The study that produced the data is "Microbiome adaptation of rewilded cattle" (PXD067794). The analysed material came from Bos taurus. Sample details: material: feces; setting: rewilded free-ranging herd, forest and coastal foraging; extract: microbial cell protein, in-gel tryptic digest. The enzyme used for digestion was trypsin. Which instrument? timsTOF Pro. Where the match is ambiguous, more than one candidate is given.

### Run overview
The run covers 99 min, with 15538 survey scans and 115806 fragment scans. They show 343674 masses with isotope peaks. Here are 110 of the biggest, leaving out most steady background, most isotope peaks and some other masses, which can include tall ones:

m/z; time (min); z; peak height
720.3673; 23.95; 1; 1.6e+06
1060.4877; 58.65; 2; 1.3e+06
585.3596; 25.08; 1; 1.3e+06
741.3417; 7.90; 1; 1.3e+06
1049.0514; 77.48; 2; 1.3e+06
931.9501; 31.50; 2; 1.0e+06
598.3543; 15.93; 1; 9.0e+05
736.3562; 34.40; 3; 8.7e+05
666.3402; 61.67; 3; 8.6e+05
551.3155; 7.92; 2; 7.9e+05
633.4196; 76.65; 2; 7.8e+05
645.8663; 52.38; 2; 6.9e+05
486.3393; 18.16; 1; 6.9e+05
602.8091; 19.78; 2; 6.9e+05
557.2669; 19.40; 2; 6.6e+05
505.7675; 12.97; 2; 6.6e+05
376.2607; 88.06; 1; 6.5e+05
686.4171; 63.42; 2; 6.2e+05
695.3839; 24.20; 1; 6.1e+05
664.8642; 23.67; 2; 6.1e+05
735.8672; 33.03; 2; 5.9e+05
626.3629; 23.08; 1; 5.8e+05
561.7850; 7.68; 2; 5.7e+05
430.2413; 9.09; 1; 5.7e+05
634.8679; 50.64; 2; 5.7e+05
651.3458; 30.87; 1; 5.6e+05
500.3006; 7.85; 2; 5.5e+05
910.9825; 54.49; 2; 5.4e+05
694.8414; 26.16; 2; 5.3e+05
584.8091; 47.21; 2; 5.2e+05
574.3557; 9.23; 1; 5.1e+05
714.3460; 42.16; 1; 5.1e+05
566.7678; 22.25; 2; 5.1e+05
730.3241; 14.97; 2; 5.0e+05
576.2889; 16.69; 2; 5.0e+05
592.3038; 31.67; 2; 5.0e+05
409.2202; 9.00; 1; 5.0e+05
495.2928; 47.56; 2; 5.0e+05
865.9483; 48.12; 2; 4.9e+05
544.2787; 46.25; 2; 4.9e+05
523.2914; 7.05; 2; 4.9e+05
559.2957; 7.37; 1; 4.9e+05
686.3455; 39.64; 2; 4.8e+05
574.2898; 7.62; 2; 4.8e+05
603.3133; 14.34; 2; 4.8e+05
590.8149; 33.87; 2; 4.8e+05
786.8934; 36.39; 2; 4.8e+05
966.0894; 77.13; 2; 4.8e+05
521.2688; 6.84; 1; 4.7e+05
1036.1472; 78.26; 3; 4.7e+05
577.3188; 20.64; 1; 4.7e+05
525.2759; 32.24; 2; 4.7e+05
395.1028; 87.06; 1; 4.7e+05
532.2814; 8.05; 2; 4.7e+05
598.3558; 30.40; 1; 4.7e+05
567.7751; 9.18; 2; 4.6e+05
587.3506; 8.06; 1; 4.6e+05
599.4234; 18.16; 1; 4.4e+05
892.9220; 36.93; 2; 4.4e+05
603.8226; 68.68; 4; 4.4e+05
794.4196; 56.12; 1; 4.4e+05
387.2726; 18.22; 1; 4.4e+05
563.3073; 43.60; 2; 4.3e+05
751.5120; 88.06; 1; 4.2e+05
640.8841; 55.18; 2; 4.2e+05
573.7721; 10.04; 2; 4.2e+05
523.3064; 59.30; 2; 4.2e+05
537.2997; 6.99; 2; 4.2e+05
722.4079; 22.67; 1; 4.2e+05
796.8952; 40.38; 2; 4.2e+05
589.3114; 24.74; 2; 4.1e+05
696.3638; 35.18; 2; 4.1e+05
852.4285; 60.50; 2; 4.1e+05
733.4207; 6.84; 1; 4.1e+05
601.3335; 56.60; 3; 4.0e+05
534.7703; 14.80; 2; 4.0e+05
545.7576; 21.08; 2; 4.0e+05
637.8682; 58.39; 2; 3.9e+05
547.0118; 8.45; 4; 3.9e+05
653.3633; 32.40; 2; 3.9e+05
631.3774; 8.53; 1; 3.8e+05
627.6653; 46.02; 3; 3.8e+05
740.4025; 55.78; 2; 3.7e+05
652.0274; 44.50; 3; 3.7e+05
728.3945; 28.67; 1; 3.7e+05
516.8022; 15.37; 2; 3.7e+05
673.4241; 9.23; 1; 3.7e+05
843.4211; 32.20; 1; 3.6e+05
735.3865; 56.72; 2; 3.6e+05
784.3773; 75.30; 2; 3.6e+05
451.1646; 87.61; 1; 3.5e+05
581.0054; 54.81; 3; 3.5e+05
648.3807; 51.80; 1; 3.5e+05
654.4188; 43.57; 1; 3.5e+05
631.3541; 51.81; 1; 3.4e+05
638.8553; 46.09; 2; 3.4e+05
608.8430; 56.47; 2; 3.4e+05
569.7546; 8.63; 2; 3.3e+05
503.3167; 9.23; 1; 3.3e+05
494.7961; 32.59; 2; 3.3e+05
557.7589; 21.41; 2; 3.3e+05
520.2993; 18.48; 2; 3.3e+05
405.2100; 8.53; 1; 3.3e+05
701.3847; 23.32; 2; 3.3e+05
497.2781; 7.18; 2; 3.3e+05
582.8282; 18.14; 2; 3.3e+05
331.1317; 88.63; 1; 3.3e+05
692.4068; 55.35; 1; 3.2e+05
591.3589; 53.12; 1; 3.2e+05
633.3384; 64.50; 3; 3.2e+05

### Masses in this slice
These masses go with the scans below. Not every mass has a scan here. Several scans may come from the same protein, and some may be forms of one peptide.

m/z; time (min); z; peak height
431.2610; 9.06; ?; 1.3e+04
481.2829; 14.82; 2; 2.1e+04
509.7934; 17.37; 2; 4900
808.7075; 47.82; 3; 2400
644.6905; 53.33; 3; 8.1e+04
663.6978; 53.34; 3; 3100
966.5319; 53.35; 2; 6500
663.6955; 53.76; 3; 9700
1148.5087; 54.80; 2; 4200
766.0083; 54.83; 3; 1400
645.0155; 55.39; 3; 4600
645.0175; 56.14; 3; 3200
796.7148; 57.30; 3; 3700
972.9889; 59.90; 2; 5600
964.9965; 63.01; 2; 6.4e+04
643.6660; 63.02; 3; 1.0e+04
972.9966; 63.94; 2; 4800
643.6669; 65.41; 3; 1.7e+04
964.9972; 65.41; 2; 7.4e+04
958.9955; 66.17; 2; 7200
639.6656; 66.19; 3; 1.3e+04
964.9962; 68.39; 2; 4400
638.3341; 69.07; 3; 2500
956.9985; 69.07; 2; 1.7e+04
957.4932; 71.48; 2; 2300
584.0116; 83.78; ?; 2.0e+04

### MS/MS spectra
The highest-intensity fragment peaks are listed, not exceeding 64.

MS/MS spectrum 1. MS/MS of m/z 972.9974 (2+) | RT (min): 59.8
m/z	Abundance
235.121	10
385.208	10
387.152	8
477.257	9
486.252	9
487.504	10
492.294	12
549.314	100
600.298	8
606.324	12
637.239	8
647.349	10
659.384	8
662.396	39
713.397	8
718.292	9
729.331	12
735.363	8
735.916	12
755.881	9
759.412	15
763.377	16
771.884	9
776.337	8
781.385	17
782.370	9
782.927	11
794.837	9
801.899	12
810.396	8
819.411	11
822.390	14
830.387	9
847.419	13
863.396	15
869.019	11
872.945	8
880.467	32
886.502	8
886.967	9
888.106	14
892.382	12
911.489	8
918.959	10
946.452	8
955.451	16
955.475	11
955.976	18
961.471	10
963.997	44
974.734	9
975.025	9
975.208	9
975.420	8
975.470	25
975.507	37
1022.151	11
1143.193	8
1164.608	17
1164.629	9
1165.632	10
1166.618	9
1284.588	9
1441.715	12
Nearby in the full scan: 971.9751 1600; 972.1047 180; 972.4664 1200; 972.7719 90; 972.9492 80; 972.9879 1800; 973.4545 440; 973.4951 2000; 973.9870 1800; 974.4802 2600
Peak assignments:
549.314  y5
963.997  precursor-H2O++
662.396  y6
880.467  y7
781.385  b7
1164.608  y10
763.377  b7-H2O
492.294  y4
1441.715  y12
385.208  b4-H2O
771.884  y13++
486.252  b5-H2O
600.298  b6-H2O
872.945  y15++
Possible sequences: {"LSTTTNYGQVW(+31.99)IGGFIR": "90%"}
From: PRG3 protein (PRG3, A4IFU0)

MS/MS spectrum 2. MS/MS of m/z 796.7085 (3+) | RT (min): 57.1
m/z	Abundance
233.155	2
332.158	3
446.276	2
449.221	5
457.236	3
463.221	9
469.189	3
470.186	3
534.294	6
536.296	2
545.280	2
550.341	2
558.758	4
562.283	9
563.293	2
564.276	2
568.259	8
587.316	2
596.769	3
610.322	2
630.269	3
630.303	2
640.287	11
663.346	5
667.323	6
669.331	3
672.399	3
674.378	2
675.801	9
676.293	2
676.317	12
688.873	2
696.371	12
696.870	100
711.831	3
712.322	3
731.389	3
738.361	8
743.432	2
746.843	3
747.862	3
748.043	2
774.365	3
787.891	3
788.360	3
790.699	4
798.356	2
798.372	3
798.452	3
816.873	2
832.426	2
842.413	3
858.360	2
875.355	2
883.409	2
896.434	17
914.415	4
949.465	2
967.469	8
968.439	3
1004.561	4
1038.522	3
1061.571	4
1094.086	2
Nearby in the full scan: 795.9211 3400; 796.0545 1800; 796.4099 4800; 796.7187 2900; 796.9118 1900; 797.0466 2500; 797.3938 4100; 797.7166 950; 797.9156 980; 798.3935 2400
Peak assignments:
896.434  y8
463.221  b4
562.283  b5
568.259  y4
967.469  y9
738.361  y6
534.294  a5
667.323  y5
663.346  b6
790.699  precursor-H2O+++
731.389  y7-CH4SO
774.365  b7-H2O
469.189  y3
1038.522  y10
949.465  y9-H2O
Possible sequences: {"SFVEVTEEGTEAAAATGAVVM(+15.99)M(+15.99)R": "90%"}
From: Serpin B6 (SERPINB6, O02739)

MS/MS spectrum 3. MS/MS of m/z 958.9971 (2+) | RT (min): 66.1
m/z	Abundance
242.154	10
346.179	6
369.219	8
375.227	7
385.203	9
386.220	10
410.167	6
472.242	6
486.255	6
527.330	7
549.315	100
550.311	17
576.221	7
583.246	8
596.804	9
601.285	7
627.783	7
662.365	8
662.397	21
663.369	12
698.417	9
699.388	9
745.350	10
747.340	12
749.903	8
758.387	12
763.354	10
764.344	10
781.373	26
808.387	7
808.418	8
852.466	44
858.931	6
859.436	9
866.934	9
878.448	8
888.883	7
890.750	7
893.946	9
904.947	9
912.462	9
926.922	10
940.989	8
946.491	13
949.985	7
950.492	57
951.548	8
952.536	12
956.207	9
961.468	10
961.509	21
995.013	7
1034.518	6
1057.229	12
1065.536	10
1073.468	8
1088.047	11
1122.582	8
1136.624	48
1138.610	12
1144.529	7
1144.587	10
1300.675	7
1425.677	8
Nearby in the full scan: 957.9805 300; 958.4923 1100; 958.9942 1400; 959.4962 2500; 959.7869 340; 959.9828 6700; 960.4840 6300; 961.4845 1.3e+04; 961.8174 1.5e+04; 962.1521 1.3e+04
Compared with scan 1, the neutral mass is about 28.00 Da lighter. The peaks in common include that scan's b7, y5 and y6. Moved by the same mass, divided by the ion's charge: scan 1's y7 to 852.466, y10 to 1136.624, y15++ to 858.931.
Peak assignments:
549.315  y5
950.492  precursor-NH3++
1136.624  y10
852.466  y7
781.373  b7
662.397  y6
763.354  b7-H2O
1065.536  b10
764.344  b7-NH3
859.436  y15++ isotope
893.946  y16-NH3++
385.203  b4-H2O
808.418  y14++
951.548  y8
1425.677  b13
949.985  precursor-H2O++
601.285  b6-NH3
486.255  b5-H2O
858.931  y15++
Possible sequences: {"LSTTTNYGQVW(+3.99)IGGFIR": "90%"}
From: PRG3 protein (PRG3, A4IFU0)

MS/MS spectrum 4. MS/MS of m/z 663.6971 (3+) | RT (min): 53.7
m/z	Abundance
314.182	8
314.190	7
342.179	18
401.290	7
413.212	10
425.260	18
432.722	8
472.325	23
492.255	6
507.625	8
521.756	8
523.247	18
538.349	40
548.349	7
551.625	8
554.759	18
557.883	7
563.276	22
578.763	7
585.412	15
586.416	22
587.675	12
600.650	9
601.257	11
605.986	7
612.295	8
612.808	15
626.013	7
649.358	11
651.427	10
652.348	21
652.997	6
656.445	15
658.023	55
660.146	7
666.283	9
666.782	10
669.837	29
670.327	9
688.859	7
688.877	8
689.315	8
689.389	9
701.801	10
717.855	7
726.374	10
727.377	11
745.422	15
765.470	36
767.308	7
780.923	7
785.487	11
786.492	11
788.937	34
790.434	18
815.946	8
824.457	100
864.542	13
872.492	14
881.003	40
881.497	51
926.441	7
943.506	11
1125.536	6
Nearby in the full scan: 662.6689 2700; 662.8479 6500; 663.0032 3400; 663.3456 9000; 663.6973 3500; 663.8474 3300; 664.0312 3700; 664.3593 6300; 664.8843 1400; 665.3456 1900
Peak assignments:
824.457  y14++
658.023  precursor-NH3+++
881.497  y15++ isotope
881.003  y15++
538.349  y4
765.470  y6
788.937  y13++
669.837  b12++
563.276  b10++
554.759  b10-NH3++
425.260  y3
342.179  b3
745.422  y12++
612.808  b11++
872.492  y15-NH3++
864.542  y7
651.427  y5
726.374  b13++
413.212  b4
314.182  a3
815.946  y14-NH3++
688.877  y11++
432.722  b8++
717.855  b13-NH3++
1125.536  b10
Possible sequences: {"(+57.02)-GNLASIHNFNVNLIIHR": "60%"}
From: PRG3 protein (PRG3, A4IFU0), if the peptide is right

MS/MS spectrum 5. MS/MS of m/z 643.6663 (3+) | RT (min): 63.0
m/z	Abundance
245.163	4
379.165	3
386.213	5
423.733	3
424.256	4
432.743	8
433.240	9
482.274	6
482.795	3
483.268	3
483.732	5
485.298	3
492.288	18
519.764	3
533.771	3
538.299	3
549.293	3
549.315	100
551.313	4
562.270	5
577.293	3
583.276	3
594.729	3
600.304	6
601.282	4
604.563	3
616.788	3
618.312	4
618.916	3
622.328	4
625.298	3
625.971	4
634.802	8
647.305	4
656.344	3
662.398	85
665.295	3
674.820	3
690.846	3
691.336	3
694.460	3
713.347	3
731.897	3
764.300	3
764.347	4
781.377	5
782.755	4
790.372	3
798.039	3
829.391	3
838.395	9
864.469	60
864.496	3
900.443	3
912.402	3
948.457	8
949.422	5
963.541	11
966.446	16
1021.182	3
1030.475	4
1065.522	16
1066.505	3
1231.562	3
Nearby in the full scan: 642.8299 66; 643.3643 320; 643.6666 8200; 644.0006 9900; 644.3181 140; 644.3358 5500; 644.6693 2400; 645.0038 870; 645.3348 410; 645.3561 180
Relative to scan 3, this peptide measures about 12.00 Da heavier. The peaks in common include scan 3's b7, b10, y5 and y6. Shifted by that mass: scan 3's y7 to 864.469, y8 to 963.541.
Peak assignments:
549.315  y5
662.398  y6
864.469  y7
492.288  y4
1065.522  b10
966.446  b9
963.541  y8
838.395  b8
432.743  y7++
948.457  b9-H2O
600.304  b6-H2O
482.274  y8++
949.422  b9-NH3
781.377  b7
764.347  b7-NH3
618.312  b6
601.282  b6-NH3
656.344  y11++
Possible sequences: {"LSTTTNYGQVW(+15.99)IGGFIR": "90%"}
From: PRG3 protein (PRG3, A4IFU0)

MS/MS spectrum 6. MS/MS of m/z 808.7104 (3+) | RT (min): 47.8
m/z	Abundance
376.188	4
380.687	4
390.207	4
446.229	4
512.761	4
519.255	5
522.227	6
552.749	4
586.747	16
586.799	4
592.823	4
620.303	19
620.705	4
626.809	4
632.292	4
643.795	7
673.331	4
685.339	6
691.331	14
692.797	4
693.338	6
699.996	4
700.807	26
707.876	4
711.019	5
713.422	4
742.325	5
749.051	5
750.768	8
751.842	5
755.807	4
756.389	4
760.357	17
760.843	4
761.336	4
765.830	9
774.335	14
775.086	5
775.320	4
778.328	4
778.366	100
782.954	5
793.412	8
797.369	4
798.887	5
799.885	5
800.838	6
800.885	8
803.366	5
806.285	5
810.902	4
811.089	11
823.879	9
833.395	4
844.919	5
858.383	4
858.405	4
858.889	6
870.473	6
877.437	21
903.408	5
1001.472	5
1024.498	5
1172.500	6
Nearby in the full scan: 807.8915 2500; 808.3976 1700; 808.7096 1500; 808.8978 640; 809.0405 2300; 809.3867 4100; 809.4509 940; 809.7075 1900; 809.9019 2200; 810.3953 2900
Peak assignments:
778.366  y7
700.807  b11++
877.437  y8
620.303  y5
760.357  y7-H2O
586.747  b9++
774.335  b12++
691.331  y6
823.879  b13++
765.830  b12-NH3++
858.889  b14-NH3++
1172.500  b9
522.227  b8++
1024.498  y9
519.255  y4
761.336  y7-NH3
380.687  y7-H2O++
858.383  b14-H2O++
512.761  y9++
673.331  y6-H2O
376.188  internal-LDF
626.809  y11++
390.207  y3
Possible sequences: {"KFYQAEM(+15.99)EELDFVSATEQSR": "90%"}
From: Serpin B6 (SERPINB6, O02739)

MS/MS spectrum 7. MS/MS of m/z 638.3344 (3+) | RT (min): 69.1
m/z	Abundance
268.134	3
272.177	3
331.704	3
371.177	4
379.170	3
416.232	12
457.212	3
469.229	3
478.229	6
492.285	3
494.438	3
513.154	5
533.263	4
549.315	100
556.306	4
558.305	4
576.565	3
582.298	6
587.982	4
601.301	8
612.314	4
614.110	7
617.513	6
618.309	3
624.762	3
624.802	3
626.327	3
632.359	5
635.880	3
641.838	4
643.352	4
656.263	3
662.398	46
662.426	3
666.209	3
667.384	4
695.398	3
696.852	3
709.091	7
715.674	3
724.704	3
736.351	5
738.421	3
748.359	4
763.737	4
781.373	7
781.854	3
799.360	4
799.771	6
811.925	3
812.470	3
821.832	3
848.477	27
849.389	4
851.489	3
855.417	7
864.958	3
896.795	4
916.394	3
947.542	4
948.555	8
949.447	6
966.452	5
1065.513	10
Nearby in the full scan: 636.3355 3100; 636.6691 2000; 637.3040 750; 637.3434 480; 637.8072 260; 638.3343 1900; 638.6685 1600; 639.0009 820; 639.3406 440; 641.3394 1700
Against scan 3, the neutral mass is about 4.00 Da lighter. Recurring here: that scan's b7, b10, y5 and y6. Moved by the same mass: scan 3's y7 to 848.477, y8 to 947.542.
Peak assignments:
549.315  y5
662.398  y6
848.477  y7
416.232  y7-NH3++
1065.513  b10
781.373  b7
966.452  b9
947.542  y8
558.305  y10-NH3++
618.309  b6
331.704  y6++
696.852  y12-NH3++
Possible sequences: {"LSTTTNYGQVWIGGFIR": "90%"}
From: PRG3 protein (PRG3, A4IFU0)

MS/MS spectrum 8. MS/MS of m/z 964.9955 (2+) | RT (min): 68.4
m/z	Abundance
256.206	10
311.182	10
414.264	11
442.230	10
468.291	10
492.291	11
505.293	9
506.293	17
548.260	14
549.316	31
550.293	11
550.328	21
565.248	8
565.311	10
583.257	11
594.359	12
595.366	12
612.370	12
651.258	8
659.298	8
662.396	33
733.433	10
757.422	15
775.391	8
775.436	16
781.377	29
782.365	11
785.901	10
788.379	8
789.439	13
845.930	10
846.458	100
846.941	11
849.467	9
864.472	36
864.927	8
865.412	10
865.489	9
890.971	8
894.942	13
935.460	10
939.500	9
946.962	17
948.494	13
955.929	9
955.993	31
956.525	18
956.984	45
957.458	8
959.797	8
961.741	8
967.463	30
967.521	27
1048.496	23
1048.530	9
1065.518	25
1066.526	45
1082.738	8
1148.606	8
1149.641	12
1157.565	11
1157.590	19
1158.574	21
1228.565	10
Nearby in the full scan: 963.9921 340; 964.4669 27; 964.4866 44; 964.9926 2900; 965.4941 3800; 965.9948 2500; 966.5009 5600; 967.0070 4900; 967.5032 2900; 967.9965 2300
Peak assignments:
864.472  y7
662.396  y6
955.993  precursor-H2O++
549.316  y5
781.377  b7
1065.518  b10
1048.496  b10-NH3
492.291  y4
864.927  y15++
1148.606  y10
Possible sequences: {"LSTTTNYGQVW(+15.99)IGGFIR": "40%"}
From: PRG3 protein (PRG3, A4IFU0), if the peptide is right

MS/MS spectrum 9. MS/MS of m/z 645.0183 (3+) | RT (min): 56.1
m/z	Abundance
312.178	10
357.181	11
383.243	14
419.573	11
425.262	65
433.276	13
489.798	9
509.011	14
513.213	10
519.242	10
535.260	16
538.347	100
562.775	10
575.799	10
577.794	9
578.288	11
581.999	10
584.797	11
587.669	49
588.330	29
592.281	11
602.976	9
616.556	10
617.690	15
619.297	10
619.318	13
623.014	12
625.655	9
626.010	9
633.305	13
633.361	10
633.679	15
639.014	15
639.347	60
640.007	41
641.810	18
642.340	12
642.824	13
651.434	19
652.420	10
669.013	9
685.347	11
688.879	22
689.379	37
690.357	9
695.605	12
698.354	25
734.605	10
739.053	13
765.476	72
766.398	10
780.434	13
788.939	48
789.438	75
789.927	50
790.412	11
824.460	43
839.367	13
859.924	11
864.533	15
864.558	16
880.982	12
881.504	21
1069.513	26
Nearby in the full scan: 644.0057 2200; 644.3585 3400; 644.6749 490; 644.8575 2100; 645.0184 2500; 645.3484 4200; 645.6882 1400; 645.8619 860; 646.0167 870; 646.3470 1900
Peak assignments:
538.347  y4
789.438  y13++ isotope
765.476  y6
425.262  y3
639.347  precursor-NH3+++
587.669  y15+++
788.939  y13++
824.460  y14++
1069.513  b10
698.354  b13++
688.879  y11++
651.434  y5
641.810  b12++
535.260  b10++
639.014  precursor-H2O+++
864.533  y7
383.243  y6++
633.305  b12-NH3++
780.434  y13-NH3++
357.181  b4
584.797  b11++
312.178  y2
626.010  y16+++
489.798  y8++
Possible sequences: {"GN(+0.98)LASIHNFNVNLIIHR": "90%"}
From: PRG3 protein (PRG3, A4IFU0)

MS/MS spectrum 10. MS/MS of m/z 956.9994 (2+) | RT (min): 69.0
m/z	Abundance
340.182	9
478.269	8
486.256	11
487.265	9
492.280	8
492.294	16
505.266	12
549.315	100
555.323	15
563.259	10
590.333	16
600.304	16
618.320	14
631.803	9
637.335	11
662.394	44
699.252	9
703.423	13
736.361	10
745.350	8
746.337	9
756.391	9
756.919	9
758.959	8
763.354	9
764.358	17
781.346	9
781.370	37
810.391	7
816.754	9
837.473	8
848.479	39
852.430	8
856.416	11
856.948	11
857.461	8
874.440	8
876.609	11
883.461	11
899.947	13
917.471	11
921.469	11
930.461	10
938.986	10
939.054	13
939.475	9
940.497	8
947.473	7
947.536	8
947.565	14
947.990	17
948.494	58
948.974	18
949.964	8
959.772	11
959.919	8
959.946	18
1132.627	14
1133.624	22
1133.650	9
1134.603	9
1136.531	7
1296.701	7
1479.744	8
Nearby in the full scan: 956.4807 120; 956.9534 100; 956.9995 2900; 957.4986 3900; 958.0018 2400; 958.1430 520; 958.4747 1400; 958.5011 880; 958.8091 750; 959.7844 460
Same neutral mass as scan 7, at another charge and at about the same time. Recurring here: scan 7's b6, b7, y5, y6, y7 and y8.
Peak assignments:
549.315  y5
948.494  precursor-NH3++
662.394  y6
848.479  y7
781.370  b7
764.358  b7-NH3
947.990  precursor-H2O++
492.294  y4
600.304  b6-H2O
618.320  b6
1132.627  y10
486.256  b5-H2O
856.948  y15++
763.354  b7-H2O
947.536  y8
Possible sequences: {"LSTTTNYGQVWIGGFIR": "99%"}
From: PRG3 protein (PRG3, A4IFU0)

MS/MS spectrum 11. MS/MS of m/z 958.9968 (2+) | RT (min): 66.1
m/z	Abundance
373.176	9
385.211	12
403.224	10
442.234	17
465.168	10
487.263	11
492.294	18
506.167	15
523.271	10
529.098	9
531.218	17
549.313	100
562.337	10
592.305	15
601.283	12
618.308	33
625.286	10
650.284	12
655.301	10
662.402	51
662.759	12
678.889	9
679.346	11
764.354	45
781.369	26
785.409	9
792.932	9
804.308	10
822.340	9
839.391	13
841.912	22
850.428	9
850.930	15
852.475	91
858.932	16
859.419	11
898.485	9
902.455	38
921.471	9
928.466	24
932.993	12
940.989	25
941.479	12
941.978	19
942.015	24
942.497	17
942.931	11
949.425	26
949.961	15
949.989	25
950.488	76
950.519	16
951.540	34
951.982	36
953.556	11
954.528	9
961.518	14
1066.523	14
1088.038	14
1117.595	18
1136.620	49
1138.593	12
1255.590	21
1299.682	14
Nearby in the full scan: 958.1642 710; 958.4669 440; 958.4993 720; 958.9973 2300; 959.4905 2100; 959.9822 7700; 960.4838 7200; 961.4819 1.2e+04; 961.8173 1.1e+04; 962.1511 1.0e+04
Same precursor as scan 3 and at about the same time. Shared peaks include scan 3's b7, y5, y6, y7, y8, y10 and y15++.
Peak assignments:
549.313  y5
852.475  y7
950.488  precursor-NH3++
662.402  y6
1136.620  y10
764.354  b7-NH3
902.455  y16++
951.540  y8
618.308  b6
781.369  b7
949.425  b9-NH3
949.989  precursor-H2O++
1255.590  b11
492.294  y4
858.932  y15++
850.930  y15-NH3++ isotope
1299.682  y11
601.283  b6-NH3
385.211  b4-H2O
403.224  b4
850.428  y15-NH3++
Possible sequences: {"LSTTTNYGQVW(+3.99)IGGFIR": "90%"}
From: PRG3 protein (PRG3, A4IFU0)

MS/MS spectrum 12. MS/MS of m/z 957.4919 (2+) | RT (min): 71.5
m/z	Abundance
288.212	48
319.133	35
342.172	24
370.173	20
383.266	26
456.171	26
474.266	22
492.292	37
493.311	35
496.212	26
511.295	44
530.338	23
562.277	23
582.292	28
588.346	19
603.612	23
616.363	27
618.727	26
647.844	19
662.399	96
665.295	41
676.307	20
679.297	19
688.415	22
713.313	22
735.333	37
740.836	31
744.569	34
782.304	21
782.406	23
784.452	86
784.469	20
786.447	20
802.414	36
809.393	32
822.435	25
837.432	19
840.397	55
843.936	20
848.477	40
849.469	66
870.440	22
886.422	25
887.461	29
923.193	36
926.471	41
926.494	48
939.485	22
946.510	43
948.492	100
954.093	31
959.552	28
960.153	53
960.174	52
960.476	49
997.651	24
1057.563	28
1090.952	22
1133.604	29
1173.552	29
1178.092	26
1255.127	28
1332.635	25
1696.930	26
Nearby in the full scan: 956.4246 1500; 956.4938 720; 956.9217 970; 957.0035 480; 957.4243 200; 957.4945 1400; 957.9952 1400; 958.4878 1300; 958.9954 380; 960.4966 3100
Compared with scan 10, this peptide measures about 0.98 Da heavier. Recurring here: scan 10's y4, y6 and y7. Shifted by that mass: scan 10's y10 to 1133.604.
Peak assignments:
948.492  precursor-H2O++
662.399  y6
848.477  y7
492.292  y4
1133.604  y10
Possible sequences: {"LSTTTNYGQ(+0.98)VWIGGFIR": "65%"}
From: PRG3 protein (PRG3, A4IFU0), if the peptide is right

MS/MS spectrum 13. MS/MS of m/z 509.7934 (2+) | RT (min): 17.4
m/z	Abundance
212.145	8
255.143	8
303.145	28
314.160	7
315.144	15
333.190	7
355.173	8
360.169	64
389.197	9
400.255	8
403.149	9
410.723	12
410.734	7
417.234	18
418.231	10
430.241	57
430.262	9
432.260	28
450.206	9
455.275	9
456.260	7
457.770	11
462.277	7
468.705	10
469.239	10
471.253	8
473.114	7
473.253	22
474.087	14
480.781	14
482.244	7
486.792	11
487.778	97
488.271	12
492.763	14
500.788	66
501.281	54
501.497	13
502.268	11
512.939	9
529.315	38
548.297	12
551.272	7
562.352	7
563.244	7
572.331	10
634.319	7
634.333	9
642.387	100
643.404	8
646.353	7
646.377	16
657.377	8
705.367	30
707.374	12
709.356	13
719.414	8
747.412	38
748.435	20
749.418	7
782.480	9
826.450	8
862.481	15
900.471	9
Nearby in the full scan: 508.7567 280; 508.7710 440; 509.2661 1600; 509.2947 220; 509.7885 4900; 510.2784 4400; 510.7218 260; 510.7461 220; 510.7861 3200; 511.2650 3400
Peak assignments:
642.387  y6
500.788  precursor-H2O++
360.169  b2-NH3
430.241  y4
501.281  precursor-NH3++
747.412  b6
529.315  y5
473.253  b3-NH3
646.377  b5
826.450  b7-H2O
255.143  y2-NH3
462.277  a3
Possible sequences: {"(+57.02)-YRLVGTPR": "70%"}
From: PRG3 protein (PRG3, A4IFU0), if the peptide is right

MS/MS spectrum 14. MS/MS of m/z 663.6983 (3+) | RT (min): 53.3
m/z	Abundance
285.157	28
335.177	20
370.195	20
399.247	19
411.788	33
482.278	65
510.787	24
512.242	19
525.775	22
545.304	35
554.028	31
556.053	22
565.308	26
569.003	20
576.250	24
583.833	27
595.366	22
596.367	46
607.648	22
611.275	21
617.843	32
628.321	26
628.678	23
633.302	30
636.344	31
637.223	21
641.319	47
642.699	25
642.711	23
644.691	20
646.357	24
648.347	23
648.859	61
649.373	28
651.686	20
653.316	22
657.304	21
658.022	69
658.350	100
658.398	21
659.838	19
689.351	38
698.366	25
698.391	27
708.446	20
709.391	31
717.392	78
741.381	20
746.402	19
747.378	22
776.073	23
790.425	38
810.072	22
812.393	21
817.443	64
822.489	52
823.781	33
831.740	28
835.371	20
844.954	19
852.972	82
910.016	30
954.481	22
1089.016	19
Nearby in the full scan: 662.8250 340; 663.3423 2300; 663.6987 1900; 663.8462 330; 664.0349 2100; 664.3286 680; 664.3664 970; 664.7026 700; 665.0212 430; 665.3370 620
Peak assignments:
658.350  precursor-NH3+++ isotope
852.972  y14++
717.392  y11++
658.022  precursor-NH3+++
482.278  y3
817.443  y13++
648.859  y10++
822.489  y6
641.319  b12++
689.351  b13-NH3++
285.157  b3
954.481  b9
595.366  y4
644.691  y16+++
708.446  y5
Possible sequences: {"GNLASIHNFNVNLIIH(+57.02)R": "70%"}
From: PRG3 protein (PRG3, A4IFU0), if the peptide is right

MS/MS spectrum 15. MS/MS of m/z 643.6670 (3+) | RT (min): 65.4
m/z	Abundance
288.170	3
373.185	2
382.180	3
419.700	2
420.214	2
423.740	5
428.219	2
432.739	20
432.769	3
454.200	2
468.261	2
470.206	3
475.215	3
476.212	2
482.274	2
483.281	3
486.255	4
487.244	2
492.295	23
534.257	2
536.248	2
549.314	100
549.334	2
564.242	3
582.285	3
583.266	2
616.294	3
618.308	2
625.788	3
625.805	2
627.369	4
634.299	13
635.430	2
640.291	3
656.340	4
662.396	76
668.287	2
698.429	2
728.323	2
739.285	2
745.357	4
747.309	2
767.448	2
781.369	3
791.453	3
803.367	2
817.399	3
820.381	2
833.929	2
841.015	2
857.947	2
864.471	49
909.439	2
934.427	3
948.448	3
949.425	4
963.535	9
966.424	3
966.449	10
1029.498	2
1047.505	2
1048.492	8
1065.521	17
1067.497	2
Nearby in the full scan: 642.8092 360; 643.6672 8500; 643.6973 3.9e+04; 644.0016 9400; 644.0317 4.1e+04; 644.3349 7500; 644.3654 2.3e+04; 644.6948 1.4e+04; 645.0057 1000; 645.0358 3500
Peak assignments:
549.314  y5
662.396  y6
864.471  y7
492.295  y4
432.739  y7++
1065.521  b10
966.449  b9
963.535  y8
1048.492  b10-NH3
486.255  b5-H2O
656.340  y11++
949.425  b9-NH3
781.369  b7
948.448  b9-H2O
618.308  b6
820.381  b8-H2O
373.185  internal-W(+15.99)IG
1047.505  b10-H2O
482.274  y8++
Possible sequences: {"LSTTTNYGQVW(+15.99)IGGFIR": "40%"}
From: PRG3 protein (PRG3, A4IFU0), if the peptide is right

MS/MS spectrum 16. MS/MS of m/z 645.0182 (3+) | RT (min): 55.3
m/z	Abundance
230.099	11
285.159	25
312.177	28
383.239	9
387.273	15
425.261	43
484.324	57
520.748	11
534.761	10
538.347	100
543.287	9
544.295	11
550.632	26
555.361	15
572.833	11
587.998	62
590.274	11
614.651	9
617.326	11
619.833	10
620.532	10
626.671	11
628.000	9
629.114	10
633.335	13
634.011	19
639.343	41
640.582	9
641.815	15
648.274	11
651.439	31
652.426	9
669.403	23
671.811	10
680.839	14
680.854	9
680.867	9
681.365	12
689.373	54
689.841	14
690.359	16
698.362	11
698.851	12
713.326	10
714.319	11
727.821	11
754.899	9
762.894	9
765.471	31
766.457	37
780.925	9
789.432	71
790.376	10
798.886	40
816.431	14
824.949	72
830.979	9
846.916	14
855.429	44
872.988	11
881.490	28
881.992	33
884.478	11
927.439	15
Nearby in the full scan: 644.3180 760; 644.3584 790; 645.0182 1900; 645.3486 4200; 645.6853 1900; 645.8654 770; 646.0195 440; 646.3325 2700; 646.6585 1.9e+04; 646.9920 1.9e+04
The same precursor as scan 9. A modification may sit on another residue here, which would move the fragments between the two sites. Recurring here: that scan's b12++, b13++, y2, y3, y4 and y5.
Peak assignments:
538.347  y4
824.949  y14++
789.432  y13++
587.998  y15+++
689.373  y11++
425.261  y3
639.343  precursor-NH3+++
766.457  y6
881.992  y15++ isotope
651.439  y5
312.177  y2
881.490  y15++
285.159  b3
641.815  b12++
689.841  b13-NH3++
816.431  y14-NH3++
698.362  b13++
872.988  y15-NH3++
790.376  b8-NH3
534.761  b10++
780.925  y13-NH3++
680.854  y11-NH3++
754.899  b14++
Possible sequences: {"GNLASIHNFNVN(+0.98)LIIHR": "55%", "GNLASIHN(+0.98)FNVNLIIHR": "30%", "GNLASIHNFN(+0.98)VNLIIHR": "10%"}
These differ only in where the modification sits.
From: PRG3 protein (PRG3, A4IFU0)

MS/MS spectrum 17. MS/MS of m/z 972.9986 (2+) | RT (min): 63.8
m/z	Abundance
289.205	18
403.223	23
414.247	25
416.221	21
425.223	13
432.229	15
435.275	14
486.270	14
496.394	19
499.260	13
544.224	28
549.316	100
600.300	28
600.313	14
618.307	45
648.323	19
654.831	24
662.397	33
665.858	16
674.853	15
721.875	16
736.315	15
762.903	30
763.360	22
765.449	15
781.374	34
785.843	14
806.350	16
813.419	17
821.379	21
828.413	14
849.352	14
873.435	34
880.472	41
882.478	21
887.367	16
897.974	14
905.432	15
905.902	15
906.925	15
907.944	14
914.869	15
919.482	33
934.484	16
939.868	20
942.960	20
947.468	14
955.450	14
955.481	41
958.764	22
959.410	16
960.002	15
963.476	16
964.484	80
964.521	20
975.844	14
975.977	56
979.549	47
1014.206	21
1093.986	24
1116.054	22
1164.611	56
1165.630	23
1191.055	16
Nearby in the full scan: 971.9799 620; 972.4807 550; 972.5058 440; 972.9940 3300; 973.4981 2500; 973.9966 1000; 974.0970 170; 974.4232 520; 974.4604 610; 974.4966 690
The same precursor as scan 1, but 4 min later. Shared peaks include that scan's b7, y5, y6, y7 and y10.
Peak assignments:
549.316  y5
964.484  precursor-NH3++
1164.611  y10
979.549  y8
618.307  b6
880.472  y7
781.374  b7
662.397  y6
600.300  b6-H2O
403.223  b4
763.360  b7-H2O
821.379  b8-NH3
813.419  y14-H2O++
435.275  y3
907.944  y16-NH3++
Possible sequences: {"LSTTTNYGQVW(+31.99)IGGFIR": "90%"}
From: PRG3 protein (PRG3, A4IFU0)

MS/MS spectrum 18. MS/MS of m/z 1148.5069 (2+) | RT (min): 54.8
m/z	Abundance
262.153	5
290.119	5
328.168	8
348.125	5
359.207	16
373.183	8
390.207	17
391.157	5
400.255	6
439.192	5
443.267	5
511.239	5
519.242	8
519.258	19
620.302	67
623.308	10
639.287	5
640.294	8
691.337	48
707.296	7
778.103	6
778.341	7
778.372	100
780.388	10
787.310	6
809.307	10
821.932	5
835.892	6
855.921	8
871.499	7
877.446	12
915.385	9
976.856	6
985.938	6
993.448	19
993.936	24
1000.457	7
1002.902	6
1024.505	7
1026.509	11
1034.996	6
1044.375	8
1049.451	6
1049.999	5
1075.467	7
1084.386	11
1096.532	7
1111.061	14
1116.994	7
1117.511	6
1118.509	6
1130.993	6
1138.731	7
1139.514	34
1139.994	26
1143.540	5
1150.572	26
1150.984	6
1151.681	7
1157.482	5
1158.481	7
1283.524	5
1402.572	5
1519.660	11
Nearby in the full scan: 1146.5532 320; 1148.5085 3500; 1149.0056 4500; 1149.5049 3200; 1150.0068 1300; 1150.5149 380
Compared with scan 6, the neutral mass is about 128.11 Da lighter. The peaks in common include that scan's y3, y4, y5, y6, y7, y8 and y9.
Peak assignments:
778.372  y7
620.302  y5
691.337  y6
1139.514  y10
1139.994  precursor-NH3++
519.258  y4
993.448  y17++
390.207  y3
877.446  y8
373.183  y3-NH3
1024.505  y9
1158.481  b9 isotope
439.192  b3
1157.482  b9
1402.572  b11-NH3
348.125  internal-AEM(+15.99)
639.287  b5
262.153  y2
Possible sequences: {"FYQAEM(+15.99)EELDFVSATEQSR": "99%"}
From: Serpin B6 (SERPINB6, O02739)

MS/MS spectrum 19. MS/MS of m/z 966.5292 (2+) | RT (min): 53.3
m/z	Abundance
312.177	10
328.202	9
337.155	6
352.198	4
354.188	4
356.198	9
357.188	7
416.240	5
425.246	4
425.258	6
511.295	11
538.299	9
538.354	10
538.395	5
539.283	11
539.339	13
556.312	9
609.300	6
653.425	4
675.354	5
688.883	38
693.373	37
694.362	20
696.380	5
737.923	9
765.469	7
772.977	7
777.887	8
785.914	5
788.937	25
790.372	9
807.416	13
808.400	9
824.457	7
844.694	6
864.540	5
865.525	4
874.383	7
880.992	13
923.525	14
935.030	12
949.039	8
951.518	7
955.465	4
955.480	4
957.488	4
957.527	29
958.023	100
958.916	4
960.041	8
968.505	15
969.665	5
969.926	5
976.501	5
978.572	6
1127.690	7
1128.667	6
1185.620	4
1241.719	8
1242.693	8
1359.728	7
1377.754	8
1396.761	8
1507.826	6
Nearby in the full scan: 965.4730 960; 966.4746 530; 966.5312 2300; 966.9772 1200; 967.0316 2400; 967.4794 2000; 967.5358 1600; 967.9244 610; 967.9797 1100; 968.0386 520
Compared with scan 9, the neutral mass is about 0.99 Da lighter. Recurring here: scan 9's y2, y3, y4, y6, y7, y11++, y13++ and y14++. Shifted by that mass: scan 9's b4 to 356.198.
Peak assignments:
958.023  precursor-NH3++
688.883  y11++
693.373  b7
957.527  precursor-H2O++
788.937  y13++
807.416  b8
880.992  y15++
539.283  b6-NH3
538.354  y4
312.177  y2
538.299  b6-H2O
790.372  b8-NH3
356.198  b4
556.312  b6
765.469  y6
1359.728  y11-NH3
824.457  y14++
425.258  y3
978.572  y8
1507.826  b14
675.354  b7-H2O
864.540  y7
Possible sequences: {"GNLASIHNFNVNLIIHR": "99%"}
From: PRG3 protein (PRG3, A4IFU0)

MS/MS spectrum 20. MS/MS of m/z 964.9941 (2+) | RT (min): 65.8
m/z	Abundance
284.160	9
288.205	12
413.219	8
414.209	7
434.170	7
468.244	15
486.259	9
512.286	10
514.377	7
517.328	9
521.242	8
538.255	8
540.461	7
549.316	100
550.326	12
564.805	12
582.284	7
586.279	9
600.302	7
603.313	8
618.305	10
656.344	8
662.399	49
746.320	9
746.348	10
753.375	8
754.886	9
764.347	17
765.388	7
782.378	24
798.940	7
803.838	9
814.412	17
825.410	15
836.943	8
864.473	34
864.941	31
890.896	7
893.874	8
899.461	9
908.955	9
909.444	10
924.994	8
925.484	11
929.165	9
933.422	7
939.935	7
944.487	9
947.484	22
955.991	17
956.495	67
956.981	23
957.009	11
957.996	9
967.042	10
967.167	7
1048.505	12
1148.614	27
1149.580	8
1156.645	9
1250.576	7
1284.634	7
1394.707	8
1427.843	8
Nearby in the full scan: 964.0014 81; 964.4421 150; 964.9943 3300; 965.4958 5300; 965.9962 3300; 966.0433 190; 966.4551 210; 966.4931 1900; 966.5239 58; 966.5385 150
The same neutral mass as scan 5, in a different charge state, but 3 min later. Recurring here: scan 5's b6, y5, y6, y7 and y11++.
Peak assignments:
549.316  y5
956.495  precursor-NH3++
662.399  y6
864.473  y7
864.941  y15++
1148.614  y10
955.991  precursor-H2O++
814.412  y14++
764.347  b7-NH3
1048.505  b10-NH3
288.205  y2
618.305  b6
284.160  b3-H2O
486.259  b5-H2O
754.886  y13-H2O++
899.461  y16-H2O++
656.344  y11++
1250.576  b11-NH3
600.302  b6-H2O
Possible sequences: {"LSTTTNYGQVW(+15.99)IGGFIR": "90%"}
From: PRG3 protein (PRG3, A4IFU0)

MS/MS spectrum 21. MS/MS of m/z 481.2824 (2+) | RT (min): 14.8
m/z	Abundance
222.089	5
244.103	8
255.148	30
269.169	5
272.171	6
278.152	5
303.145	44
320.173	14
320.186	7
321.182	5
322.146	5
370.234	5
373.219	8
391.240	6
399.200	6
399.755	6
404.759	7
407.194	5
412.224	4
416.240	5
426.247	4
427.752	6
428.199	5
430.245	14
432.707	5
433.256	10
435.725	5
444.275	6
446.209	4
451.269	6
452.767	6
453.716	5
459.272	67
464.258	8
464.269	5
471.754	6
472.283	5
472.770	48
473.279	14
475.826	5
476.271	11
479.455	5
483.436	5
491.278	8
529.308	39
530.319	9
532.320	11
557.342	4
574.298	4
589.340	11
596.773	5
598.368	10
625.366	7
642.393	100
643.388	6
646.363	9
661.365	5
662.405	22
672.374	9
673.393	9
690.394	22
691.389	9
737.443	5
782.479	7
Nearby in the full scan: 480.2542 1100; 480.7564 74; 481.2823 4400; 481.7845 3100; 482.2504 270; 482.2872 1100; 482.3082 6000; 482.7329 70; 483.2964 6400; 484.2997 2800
Peak assignments:
642.393  y6
472.770  precursor-NH3++
303.145  b2-NH3
529.308  y5
255.148  y2-NH3
690.394  b6
430.245  y4
320.173  b2
589.340  b5
532.320  b4
433.256  b3
672.374  b6-H2O
373.219  y3
625.366  y6-NH3
272.171  y2
391.240  y7-NH3++
399.755  y7++
472.283  precursor-H2O++
412.224  y4-H2O
Possible sequences: {"YRLVGTPR": "99%"}
From: PRG3 protein (PRG3, A4IFU0)

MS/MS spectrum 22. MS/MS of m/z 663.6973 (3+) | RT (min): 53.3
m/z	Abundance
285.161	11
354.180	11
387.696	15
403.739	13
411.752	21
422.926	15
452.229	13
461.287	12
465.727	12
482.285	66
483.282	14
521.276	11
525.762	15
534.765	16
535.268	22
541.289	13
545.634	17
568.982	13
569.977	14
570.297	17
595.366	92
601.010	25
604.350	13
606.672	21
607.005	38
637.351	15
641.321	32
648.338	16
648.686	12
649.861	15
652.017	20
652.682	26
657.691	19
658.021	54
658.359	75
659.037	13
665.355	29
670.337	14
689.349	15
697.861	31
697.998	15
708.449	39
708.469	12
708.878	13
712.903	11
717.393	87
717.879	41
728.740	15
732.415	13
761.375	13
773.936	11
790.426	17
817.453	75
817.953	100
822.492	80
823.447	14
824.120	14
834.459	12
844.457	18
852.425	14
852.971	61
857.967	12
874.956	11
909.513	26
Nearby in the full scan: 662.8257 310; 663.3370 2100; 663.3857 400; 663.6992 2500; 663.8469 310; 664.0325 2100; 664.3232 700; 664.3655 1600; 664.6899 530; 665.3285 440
Compared with scan 19, the neutral mass is about 57.03 Da heavier. Shifted by that mass, divided by the ion's charge: scan 19's y3 to 482.285, y6 to 822.492, y11++ to 717.393, y13++ to 817.453, y14++ to 852.971.
Peak assignments:
817.953  y13++ isotope
595.366  y4
717.393  y11++
822.492  y6
817.453  y13++
658.359  precursor-NH3+++ isotope
482.285  y3
852.971  y14++
658.021  precursor-NH3+++
708.449  y5
641.321  b12++
697.861  b13++
909.513  y15++
535.268  b10++ isotope
411.752  y6++
657.691  precursor-H2O+++
844.457  y14-NH3++
534.765  b10++
525.762  b10-H2O++
689.349  b13-NH3++
568.982  y14+++
452.229  internal-SIHN
708.878  y11-NH3++
461.287  y7++
773.936  y12++
Possible sequences: {"GNLASIHNFNVNLIIH(+57.02)R": "70%"}
From: PRG3 protein (PRG3, A4IFU0), if the peptide is right

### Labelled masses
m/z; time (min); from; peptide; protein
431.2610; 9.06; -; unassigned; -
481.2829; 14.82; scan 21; YRLVGTPR; PRG3
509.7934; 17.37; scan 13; (+57.02)-YRLVGTPR (uncertain); PRG3, if the peptide is right
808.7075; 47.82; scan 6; KFYQAEM(+15.99)EELDFVSATEQSR; SERPINB6
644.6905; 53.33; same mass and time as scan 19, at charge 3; GNLASIHNFNVNLIIHR; PRG3
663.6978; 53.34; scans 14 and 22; GNLASIHNFNVNLIIH(+57.02)R (uncertain); PRG3, if the peptide is right
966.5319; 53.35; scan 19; GNLASIHNFNVNLIIHR; PRG3
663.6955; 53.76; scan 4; (+57.02)-GNLASIHNFNVNLIIHR (uncertain); PRG3, if the peptide is right
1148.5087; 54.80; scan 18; FYQAEM(+15.99)EELDFVSATEQSR; SERPINB6
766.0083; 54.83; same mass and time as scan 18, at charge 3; FYQAEM(+15.99)EELDFVSATEQSR; SERPINB6
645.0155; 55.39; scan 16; GNLASIHNFNVN(+0.98)LIIHR (site uncertain); PRG3
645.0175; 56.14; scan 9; GN(+0.98)LASIHNFNVNLIIHR; PRG3
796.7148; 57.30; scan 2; SFVEVTEEGTEAAAATGAVVM(+15.99)M(+15.99)R; SERPINB6
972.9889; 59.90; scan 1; LSTTTNYGQVW(+31.99)IGGFIR; PRG3
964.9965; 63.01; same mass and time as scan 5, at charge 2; LSTTTNYGQVW(+15.99)IGGFIR; PRG3
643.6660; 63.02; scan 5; LSTTTNYGQVW(+15.99)IGGFIR; PRG3
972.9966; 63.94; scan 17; LSTTTNYGQVW(+31.99)IGGFIR; PRG3
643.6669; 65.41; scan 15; LSTTTNYGQVW(+15.99)IGGFIR (only a guess); PRG3, if the peptide is right
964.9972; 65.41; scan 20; LSTTTNYGQVW(+15.99)IGGFIR; PRG3
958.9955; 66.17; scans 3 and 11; LSTTTNYGQVW(+3.99)IGGFIR; PRG3
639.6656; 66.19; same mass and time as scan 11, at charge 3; LSTTTNYGQVW(+3.99)IGGFIR; PRG3
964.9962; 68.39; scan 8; LSTTTNYGQVW(+15.99)IGGFIR (only a guess); PRG3, if the peptide is right
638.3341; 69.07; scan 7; LSTTTNYGQVWIGGFIR; PRG3
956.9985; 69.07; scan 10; LSTTTNYGQVWIGGFIR; PRG3
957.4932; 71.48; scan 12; LSTTTNYGQ(+0.98)VWIGGFIR (uncertain); PRG3, if the peptide is right
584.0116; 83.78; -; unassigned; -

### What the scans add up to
- Scans 1, 3, 5, 7, 9, 10, 11, 16, 17, 19, 20 and 21: 3 peptides of PRG3 protein (PRG3, A4IFU0). These scans cover residues 105-112 and 127-160 of its 218 residues. Scans 4, 8, 12, 13, 14, 15 and 22 may belong here too.
- Scans 2, 6 and 18: 3 peptides of Serpin B6 (SERPINB6, O02739). These scans cover residues 113-132 and 321-343 of its 378 residues.